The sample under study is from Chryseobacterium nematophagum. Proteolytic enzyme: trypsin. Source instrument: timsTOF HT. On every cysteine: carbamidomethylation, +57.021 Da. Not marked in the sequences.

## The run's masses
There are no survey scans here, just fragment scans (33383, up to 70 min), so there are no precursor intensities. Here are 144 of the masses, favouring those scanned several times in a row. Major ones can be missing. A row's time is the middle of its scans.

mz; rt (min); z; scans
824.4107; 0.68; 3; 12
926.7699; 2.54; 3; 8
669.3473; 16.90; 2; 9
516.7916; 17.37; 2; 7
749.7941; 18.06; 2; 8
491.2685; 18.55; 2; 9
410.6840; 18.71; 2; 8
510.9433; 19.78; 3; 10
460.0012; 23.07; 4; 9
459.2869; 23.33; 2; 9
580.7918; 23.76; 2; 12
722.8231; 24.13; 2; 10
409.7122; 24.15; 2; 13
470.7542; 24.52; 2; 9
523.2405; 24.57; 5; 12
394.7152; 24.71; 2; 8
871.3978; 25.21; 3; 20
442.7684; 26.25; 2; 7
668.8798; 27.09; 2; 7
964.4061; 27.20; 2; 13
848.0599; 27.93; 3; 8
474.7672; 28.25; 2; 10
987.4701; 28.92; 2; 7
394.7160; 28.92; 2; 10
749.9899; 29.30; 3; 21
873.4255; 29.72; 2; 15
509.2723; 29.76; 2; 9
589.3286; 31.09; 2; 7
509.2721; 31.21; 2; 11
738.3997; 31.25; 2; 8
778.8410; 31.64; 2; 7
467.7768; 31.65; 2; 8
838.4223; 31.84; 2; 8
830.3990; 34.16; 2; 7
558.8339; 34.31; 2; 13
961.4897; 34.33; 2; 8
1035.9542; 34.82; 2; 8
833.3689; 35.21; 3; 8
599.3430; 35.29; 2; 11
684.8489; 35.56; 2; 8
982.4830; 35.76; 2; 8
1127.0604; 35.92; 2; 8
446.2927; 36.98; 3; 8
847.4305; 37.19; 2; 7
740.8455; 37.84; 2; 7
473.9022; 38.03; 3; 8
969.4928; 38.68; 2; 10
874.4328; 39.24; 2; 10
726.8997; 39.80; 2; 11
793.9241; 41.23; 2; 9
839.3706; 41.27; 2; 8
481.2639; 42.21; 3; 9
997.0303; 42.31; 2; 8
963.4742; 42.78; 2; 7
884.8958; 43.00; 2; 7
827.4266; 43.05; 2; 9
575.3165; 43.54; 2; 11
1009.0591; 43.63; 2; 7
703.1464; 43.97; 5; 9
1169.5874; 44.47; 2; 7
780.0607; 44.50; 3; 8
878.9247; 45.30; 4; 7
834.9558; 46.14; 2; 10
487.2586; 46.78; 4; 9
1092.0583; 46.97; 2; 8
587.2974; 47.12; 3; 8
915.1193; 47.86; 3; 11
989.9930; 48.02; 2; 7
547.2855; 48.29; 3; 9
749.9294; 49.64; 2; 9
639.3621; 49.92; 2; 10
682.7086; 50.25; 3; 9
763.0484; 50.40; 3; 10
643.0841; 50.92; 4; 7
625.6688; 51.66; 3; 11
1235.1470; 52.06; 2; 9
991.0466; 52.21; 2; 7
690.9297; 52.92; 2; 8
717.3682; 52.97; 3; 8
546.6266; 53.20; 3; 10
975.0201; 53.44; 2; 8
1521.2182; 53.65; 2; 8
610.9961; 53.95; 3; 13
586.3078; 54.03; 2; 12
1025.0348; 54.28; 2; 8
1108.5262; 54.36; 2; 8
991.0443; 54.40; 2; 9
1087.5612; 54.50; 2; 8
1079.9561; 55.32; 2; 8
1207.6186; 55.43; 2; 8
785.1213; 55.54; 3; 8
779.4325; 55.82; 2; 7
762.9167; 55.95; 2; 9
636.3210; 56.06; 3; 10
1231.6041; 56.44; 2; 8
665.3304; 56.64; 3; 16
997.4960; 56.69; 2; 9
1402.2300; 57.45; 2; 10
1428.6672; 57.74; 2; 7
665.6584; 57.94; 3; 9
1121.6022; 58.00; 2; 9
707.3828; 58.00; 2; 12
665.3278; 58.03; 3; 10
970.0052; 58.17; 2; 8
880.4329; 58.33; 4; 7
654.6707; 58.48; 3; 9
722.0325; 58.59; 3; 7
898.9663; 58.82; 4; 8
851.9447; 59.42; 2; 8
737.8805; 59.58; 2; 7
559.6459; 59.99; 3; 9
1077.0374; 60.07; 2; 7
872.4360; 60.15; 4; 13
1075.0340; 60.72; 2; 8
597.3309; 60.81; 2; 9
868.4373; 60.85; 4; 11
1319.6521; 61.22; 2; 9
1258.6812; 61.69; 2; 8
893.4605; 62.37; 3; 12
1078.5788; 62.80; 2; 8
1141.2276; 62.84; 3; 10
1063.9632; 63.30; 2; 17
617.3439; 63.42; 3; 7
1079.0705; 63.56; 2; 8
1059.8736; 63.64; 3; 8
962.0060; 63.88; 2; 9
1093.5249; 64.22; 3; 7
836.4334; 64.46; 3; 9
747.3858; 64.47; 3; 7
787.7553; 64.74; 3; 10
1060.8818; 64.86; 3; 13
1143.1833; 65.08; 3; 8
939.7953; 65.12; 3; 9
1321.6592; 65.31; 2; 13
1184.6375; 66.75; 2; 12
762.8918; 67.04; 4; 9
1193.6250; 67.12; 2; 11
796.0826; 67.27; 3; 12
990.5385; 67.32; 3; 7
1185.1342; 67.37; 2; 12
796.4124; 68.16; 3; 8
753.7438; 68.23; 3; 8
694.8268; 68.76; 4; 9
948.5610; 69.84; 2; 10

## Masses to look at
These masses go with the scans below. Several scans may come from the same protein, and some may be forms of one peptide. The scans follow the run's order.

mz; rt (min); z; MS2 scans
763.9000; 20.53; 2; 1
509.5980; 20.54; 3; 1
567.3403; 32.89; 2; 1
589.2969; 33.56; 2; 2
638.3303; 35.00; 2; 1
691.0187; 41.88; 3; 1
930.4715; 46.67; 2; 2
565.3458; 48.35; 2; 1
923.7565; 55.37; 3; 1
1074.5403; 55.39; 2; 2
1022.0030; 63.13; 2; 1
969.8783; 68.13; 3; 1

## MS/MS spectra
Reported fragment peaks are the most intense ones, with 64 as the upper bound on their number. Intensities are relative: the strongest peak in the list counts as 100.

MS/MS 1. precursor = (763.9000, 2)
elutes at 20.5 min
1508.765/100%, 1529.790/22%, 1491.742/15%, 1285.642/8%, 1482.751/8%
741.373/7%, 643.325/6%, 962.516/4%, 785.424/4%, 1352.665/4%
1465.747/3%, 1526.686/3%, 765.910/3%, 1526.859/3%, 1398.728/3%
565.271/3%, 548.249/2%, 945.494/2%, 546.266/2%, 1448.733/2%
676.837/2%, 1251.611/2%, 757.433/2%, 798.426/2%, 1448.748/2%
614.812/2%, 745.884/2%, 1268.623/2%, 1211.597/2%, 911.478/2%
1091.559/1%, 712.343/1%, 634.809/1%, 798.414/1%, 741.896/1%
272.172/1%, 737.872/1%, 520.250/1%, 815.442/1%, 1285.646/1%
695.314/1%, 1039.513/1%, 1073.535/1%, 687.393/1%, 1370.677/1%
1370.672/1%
What each peak is: y2 = 272.172 | y6 = 687.393 | y8 = 815.442 | y9 = 962.516 | y10 = 1091.559 | y11^2 = 614.812 | y12 = 1285.642 | y12^2 = 643.325 | y13 = 1398.728 | b5 = 565.271 | b6 = 712.343 | b13 = 1352.665 | b13^2 = 676.837 | y8-NH3 = 798.426 | y9-NH3 = 945.494 | y10-H2O = 1073.535 | y11-NH3 = 1211.597 | y12-NH3 = 1268.623 | y12-NH3^2 = 634.809 | b5-NH3 = 548.249 | b6-NH3 = 695.314
ID: QIGHEFGATTGRPR
Probability correct: 0.99
Protein: Adenylosuccinate synthetase (purA, A0A3M7L9B8)

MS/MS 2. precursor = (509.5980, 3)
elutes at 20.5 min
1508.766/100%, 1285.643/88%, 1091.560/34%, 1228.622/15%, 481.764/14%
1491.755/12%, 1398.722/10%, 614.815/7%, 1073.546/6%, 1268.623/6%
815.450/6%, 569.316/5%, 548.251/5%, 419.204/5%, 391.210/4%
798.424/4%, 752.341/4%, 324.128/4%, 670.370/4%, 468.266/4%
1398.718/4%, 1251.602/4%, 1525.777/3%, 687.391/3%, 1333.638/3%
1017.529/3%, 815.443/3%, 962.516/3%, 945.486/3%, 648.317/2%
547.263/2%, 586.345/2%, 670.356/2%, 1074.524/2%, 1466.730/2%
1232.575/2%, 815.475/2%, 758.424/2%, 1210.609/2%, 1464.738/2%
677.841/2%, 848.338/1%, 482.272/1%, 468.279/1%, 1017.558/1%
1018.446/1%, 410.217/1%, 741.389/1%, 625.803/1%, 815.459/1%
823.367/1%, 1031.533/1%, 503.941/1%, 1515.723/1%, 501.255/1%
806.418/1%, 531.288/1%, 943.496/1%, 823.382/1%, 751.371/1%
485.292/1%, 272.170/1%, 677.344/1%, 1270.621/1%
The same neutral mass as scan 1, in a different charge state and at about the same time. The peaks in common include scan 1's y2, y6, y8, y9, y10, y11^2, y12 and y13.
What each peak is: y2 = 272.170 | y4 = 485.292 | y5 = 586.345 | y6 = 687.391 | y7 = 758.424 | y8 = 815.450 | y9 = 962.516 | y9^2 = 481.764 | y10 = 1091.560 | y11 = 1228.622 | y11^2 = 614.815 | y12 = 1285.643 | y13 = 1398.722 | y4-NH3 = 468.266 | y5-NH3 = 569.316 | y6-NH3 = 670.370 | y8-NH3 = 798.424 | y9-NH3 = 945.486 | y10-H2O = 1073.546 | y10-NH3 = 1074.524 | y11-H2O = 1210.609 | y12-NH3 = 1268.623 | b4-NH3 = 419.204 | b5-H2O = 547.263 | b5-NH3 = 548.251 | b7-NH3 = 752.341 | b8-NH3 = 823.367
ID: QIGHEFGATTGRPR
Probability correct: 0.99
Protein: Adenylosuccinate synthetase (purA, A0A3M7L9B8)

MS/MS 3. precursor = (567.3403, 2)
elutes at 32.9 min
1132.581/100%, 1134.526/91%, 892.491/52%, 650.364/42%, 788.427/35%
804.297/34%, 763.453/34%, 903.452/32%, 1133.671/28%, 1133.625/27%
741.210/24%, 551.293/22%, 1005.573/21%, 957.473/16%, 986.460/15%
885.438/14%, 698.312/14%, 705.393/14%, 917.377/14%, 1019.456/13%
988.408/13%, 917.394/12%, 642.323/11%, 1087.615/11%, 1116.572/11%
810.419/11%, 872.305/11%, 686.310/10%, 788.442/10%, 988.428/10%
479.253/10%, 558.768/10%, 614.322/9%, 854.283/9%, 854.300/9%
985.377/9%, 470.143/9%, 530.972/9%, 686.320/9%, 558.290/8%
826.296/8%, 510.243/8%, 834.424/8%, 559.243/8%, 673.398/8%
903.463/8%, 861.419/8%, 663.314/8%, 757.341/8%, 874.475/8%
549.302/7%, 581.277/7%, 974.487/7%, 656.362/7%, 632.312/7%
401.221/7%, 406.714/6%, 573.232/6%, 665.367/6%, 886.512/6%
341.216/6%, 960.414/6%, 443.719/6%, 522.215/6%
What each peak is: y5 = 551.293 | y6 = 650.364 | y7 = 763.453 | y8 = 892.491 | y9 = 1005.573 | y8-H2O = 874.475 | p = 1133.671
ID: KLELVGVGYR
Probability correct: 0.99
Protein: Large ribosomal subunit protein uL6 (rplF, A0A3M7TEP5)

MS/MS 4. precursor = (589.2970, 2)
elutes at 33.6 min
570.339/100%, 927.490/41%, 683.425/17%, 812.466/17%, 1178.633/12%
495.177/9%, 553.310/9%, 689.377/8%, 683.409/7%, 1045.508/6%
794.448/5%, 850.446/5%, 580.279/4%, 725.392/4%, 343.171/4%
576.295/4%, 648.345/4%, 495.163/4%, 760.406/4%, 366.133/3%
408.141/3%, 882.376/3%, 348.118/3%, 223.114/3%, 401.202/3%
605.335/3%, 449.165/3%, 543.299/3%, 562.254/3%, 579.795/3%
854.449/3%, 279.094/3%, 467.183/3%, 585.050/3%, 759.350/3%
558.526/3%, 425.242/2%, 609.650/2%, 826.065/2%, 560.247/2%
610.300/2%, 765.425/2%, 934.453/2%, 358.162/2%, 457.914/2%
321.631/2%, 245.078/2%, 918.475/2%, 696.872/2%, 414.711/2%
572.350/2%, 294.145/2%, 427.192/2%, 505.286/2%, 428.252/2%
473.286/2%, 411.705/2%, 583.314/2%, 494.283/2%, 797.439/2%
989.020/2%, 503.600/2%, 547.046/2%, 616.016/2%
What each peak is: y4 = 473.286 | y5 = 570.339 | y6 = 683.425 | y7 = 812.466 | y8 = 927.490 | b3 = 366.133 | b4 = 495.177 | y3-NH3 = 343.171 | y5-NH3 = 553.310 | y7-H2O = 794.448 | b3-H2O = 348.118 | a2 = 223.114 | a4 = 467.183 | int(DE) = 245.078 | int(DEL) = 358.162 | int(YDE) = 408.141
ID: SYDELPLNAR
Probability correct: 0.99
Protein: Adenylosuccinate synthetase (purA, A0A3M7L9B8)

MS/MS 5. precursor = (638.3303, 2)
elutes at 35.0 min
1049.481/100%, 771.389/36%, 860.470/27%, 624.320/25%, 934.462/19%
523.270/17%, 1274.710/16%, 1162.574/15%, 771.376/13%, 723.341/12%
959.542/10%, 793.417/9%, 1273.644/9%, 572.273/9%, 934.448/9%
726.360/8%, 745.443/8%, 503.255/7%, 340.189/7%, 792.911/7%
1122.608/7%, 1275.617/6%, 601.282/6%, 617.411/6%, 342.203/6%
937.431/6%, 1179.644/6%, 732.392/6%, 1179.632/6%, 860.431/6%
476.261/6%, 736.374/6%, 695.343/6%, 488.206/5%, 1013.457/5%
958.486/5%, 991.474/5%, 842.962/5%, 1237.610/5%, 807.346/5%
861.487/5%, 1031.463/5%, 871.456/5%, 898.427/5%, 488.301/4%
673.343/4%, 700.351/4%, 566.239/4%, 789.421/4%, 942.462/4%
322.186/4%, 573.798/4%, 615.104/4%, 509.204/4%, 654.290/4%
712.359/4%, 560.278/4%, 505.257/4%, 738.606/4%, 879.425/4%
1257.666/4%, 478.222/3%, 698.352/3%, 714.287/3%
What each peak is: y5 = 523.270 | y6 = 624.320 | y7 = 771.389 | y8 = 934.448 | y9 = 1049.481 | y10 = 1162.574 | b3 = 342.203 | b4 = 505.257 | y9-H2O = 1031.463
ID: IIDYFTSSTTK
Probability correct: 0.99
Protein: Adenylosuccinate synthetase (purA, A0A3M7L9B8)
Likely also present: TKPLEYGYVDEKDILK, charge 3, m/z 637.68; its peaks: b6 = 732.392 | y6 = 745.443 | y7 = 860.470 | y8 = 959.542 | y9 = 1122.608 | y10 = 1179.632

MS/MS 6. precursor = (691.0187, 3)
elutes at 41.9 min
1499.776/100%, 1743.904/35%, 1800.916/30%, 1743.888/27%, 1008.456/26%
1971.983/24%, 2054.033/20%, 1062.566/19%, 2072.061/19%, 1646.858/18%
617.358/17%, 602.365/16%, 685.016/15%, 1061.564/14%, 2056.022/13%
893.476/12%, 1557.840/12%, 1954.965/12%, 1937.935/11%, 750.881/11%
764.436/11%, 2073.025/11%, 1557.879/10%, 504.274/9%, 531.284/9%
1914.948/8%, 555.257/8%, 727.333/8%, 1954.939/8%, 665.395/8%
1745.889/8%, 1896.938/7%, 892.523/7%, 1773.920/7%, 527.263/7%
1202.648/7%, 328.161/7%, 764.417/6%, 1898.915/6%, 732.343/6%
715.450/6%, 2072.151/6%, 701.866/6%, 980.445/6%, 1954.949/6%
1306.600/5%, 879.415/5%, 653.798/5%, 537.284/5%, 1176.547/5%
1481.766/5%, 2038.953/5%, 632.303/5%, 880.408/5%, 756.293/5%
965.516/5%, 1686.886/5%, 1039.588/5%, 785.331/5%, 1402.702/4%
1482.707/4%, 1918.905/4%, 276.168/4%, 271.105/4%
What each peak is: y5 = 602.365 | y6 = 715.450 | y9^2 = 537.284 | y12 = 1402.702 | y12^2 = 701.866 | y13 = 1499.776 | y14 = 1646.858 | y15 = 1743.888 | y16 = 1800.916 | y17 = 1914.948 | y18 = 1971.983 | b4 = 328.161 | b18 = 1896.938 | y13-H2O = 1481.766 | y18-NH3 = 1954.949 | b6-NH3 = 555.257 | p-H2O^3 = 685.016
ID: VGNGPFPSELDNELGEKIR
Probability correct: 0.99
Protein: Adenylosuccinate synthetase (purA, A0A3M7L9B8)

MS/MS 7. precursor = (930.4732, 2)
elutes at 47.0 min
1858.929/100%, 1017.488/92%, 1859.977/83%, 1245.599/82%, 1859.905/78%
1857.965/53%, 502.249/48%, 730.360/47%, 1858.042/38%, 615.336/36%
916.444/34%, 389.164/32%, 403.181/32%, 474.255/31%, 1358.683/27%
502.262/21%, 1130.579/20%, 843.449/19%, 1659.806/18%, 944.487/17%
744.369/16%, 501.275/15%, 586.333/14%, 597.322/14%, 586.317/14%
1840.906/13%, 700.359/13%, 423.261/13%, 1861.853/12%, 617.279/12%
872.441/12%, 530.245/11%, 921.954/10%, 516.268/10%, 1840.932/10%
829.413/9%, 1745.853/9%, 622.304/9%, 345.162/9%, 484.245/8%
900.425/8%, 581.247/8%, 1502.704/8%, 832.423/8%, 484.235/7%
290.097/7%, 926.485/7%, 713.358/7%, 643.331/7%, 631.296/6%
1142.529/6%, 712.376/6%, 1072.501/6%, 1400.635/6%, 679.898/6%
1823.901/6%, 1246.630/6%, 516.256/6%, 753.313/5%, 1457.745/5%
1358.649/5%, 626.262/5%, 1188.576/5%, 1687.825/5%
What each peak is: y3 = 423.261 | y4 = 586.317 | y5 = 700.359 | y6 = 829.413 | y7 = 916.444 | y8 = 1017.488 | y9 = 1130.579 | y10 = 1245.599 | y11 = 1358.683 | y12 = 1457.745 | y14 = 1659.806 | b4 = 403.181 | b5 = 502.249 | b6 = 615.336 | b7 = 730.360 | b8 = 843.449 | b9 = 944.487 | b5-H2O = 484.245 | b6-H2O = 597.322 | b9-H2O = 926.485 | a5 = 474.255 | p-NH3^2 = 921.954 | int(SSD) = 290.097 | int(SSDV) = 389.164
ID: ISSDVIDITSENYYLK
Probability correct: 0.99
Protein: Uncharacterized protein (D1632_08805, A0A3M7LAD4)

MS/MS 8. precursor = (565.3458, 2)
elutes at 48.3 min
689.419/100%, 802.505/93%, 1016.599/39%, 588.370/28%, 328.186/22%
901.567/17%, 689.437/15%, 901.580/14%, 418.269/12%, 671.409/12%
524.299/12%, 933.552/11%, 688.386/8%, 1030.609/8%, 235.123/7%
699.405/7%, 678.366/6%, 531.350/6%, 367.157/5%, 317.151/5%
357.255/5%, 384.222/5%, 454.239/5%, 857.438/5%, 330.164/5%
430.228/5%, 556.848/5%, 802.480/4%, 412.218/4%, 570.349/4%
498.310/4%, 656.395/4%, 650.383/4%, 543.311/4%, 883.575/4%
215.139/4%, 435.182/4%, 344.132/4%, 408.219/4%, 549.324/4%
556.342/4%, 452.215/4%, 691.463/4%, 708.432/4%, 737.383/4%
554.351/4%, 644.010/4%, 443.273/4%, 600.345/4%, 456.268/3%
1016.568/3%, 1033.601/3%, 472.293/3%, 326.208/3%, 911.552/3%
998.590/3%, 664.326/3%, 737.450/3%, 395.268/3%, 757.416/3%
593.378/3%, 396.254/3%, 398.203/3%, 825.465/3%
What each peak is: y4 = 418.269 | y5 = 531.350 | y6 = 588.370 | y7 = 689.419 | y8 = 802.505 | y9 = 901.567 | y10 = 1016.599 | b3 = 328.186 | y7-H2O = 671.409 | y10-H2O = 998.590 | p-H2O^2 = 556.342 | int(LT) = 215.139 | p-H2O^2 iso1 = 556.848
ID: LDVLTGLGTLK
Probability correct: 0.99
Protein: Adenylosuccinate synthetase (purA, A0A3M7L9B8)

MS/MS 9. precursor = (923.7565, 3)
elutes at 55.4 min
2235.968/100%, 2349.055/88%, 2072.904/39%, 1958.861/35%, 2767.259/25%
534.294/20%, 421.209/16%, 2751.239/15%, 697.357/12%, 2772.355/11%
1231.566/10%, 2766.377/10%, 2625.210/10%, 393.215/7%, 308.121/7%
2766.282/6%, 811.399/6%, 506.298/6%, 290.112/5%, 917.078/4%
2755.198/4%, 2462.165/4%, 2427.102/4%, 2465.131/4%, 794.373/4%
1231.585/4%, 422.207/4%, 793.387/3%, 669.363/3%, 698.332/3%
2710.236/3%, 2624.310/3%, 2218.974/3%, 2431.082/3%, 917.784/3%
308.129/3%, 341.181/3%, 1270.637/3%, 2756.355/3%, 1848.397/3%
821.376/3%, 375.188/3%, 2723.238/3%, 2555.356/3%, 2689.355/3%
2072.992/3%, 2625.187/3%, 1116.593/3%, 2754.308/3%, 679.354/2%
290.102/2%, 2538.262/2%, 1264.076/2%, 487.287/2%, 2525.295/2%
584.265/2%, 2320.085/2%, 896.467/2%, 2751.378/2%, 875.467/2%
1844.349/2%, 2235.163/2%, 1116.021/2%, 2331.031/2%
What each peak is: y17 = 1958.861 | y18 = 2072.904 | y19 = 2235.968 | y20 = 2349.055 | y21^2 = 1231.566 | y22 = 2625.187 | b3 = 308.121 | b4 = 421.209 | b5 = 534.294 | b6 = 697.357 | b7 = 811.399 | y20-H2O = 2331.031 | b3-H2O = 290.112 | b7-H2O = 793.387 | b7-NH3 = 794.373 | a4 = 393.215 | a5 = 506.298 | a6 = 669.363
ID: GSYILYNPESFGHLATDFCEYASK
Probability correct: 0.90
Protein: Uncharacterized protein (D1632_08805, A0A3M7LAD4)

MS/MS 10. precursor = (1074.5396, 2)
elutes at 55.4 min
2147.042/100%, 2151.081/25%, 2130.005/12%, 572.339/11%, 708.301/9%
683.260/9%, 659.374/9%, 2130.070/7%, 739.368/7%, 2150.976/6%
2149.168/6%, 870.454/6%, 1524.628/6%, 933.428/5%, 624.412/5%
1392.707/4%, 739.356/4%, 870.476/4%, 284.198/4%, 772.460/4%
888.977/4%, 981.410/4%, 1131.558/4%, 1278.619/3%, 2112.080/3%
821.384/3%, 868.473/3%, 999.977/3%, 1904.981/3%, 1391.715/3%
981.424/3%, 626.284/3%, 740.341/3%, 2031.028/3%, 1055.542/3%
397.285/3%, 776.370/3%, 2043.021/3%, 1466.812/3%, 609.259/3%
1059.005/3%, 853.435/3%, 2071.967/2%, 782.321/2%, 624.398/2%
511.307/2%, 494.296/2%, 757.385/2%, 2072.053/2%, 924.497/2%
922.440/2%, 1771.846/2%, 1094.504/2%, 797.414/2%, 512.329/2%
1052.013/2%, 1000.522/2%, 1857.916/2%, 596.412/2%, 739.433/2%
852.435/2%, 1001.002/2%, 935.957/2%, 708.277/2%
What each peak is: y5 = 572.339 | y6 = 659.374 | y7 = 772.460 | y10 = 1131.558 | y11 = 1278.619 | y12 = 1391.715 | y17 = 1904.981 | b7 = 757.385 | b8 = 870.454 | y18-H2O^2 = 1001.002 | b6-H2O = 626.284 | b7-H2O = 739.368 | b7-NH3 = 740.341 | b8-H2O = 852.435 | b8-NH3 = 853.435 | y12 iso1 = 1392.707
ID: ENEIGTIIFDDELSPSQLK
Probability correct: 0.90
Protein: GTPase HflX (hflX, A0A3M7TBX2)

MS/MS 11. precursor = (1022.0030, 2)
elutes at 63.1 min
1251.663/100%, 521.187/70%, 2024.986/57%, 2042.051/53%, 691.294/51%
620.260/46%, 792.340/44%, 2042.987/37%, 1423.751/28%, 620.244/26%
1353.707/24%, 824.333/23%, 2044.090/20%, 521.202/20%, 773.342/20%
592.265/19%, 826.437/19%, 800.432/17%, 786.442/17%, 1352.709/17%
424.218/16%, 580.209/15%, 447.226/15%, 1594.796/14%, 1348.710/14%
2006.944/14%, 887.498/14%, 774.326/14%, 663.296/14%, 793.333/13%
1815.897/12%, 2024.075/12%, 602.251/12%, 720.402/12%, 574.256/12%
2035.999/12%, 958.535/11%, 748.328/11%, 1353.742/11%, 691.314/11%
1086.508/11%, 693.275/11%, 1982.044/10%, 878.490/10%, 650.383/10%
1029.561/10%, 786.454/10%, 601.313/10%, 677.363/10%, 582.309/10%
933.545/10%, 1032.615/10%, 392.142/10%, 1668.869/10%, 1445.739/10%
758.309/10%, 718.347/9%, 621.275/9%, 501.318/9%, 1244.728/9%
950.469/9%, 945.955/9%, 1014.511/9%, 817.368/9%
What each peak is: y3 = 424.218 | y5 = 650.383 | y7 = 878.490 | y10 = 1251.663 | y11 = 1352.709 | y12 = 1423.751 | y14^2 = 826.437 | b3 = 392.142 | b4 = 521.187 | b5 = 620.260 | b6 = 691.294 | b7 = 792.340 | b5-H2O = 602.251 | b7-H2O = 774.326 | a5 = 592.265 | a6 = 663.296 | p = 2042.987 | y11 iso1 = 1353.707
ID: DFEEVATPEFDLLLNYK
Probability correct: 0.99
Protein: Uncharacterized protein (D1632_08805, A0A3M7LAD4)

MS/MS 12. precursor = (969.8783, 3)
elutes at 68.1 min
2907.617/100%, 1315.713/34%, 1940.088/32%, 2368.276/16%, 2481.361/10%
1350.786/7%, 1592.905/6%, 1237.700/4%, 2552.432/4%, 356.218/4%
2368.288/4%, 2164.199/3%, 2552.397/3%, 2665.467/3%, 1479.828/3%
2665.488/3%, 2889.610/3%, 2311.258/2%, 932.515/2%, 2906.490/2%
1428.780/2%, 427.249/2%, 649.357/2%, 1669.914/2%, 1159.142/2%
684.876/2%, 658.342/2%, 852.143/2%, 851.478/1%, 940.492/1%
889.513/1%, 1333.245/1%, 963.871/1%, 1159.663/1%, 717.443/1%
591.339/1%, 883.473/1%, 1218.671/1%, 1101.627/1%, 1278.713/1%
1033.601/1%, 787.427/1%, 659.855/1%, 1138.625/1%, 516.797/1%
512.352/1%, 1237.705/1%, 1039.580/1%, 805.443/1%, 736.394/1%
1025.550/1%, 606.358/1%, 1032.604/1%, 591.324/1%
What each peak is: y5 = 591.339 | y7 = 805.443 | y9 = 1032.604 | y9^2 = 516.797 | y11 = 1218.671 | y12 = 1315.713 | y13 = 1428.780 | y18 = 1940.088 | y20 = 2164.199 | y21 = 2311.258 | y22 = 2368.276 | y23 = 2481.361 | y24 = 2552.397 | y25 = 2665.488 | y25^2 = 1333.245 | b3 = 356.218 | b4 = 427.249 | b10 = 1025.550 | b11 = 1138.625 | b12 = 1237.700 | b13 = 1350.786 | b14 = 1479.828 | b15 = 1592.905 | b21^2 = 1101.627 | b22^2 = 1159.142 | y7-H2O = 787.427 | y12-H2O^2 = 649.357 | p-H2O^3 = 963.871 | p = 2907.617 | y9 iso1 = 1033.601
ID: LELALGFSHGIVLELPGEVKVDTLTEK
Probability correct: 0.99
Protein: Large ribosomal subunit protein uL6 (rplF, A0A3M7TEP5)

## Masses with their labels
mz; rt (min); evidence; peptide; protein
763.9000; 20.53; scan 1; QIGHEFGATTGRPR; purA
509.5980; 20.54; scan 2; QIGHEFGATTGRPR; purA
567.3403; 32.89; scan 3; KLELVGVGYR; rplF
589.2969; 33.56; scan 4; SYDELPLNAR; purA
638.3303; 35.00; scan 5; IIDYFTSSTTK; purA
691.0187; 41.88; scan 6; VGNGPFPSELDNELGEKIR; purA
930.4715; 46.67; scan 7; ISSDVIDITSENYYLK; Uncharacterized protein (A0A3M7LAD4)
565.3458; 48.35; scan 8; LDVLTGLGTLK; purA
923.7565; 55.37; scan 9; GSYILYNPESFGHLATDFCEYASK; Uncharacterized protein (A0A3M7LAD4)
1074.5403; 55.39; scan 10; ENEIGTIIFDDELSPSQLK; hflX
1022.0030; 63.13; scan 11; DFEEVATPEFDLLLNYK; Uncharacterized protein (A0A3M7LAD4)
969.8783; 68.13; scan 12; LELALGFSHGIVLELPGEVKVDTLTEK; rplF

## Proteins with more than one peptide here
- Scans 1, 2, 4, 5, 6 and 8: 5 peptides of Adenylosuccinate synthetase (purA, A0A3M7L9B8). These scans cover residues 272-304, 331-341, 353-363 and 386-395 of its 428 residues.
- Scans 3 and 12: 2 peptides of Large ribosomal subunit protein uL6 (rplF, A0A3M7TEP5). These scans cover residues 86-95 and 103-129 of its 181 residues.
- Scans 7, 9 and 11: 3 peptides of Uncharacterized protein (D1632_08805, A0A3M7LAD4). These scans cover residues 51-74, 80-95 and 123-139 of its 243 residues.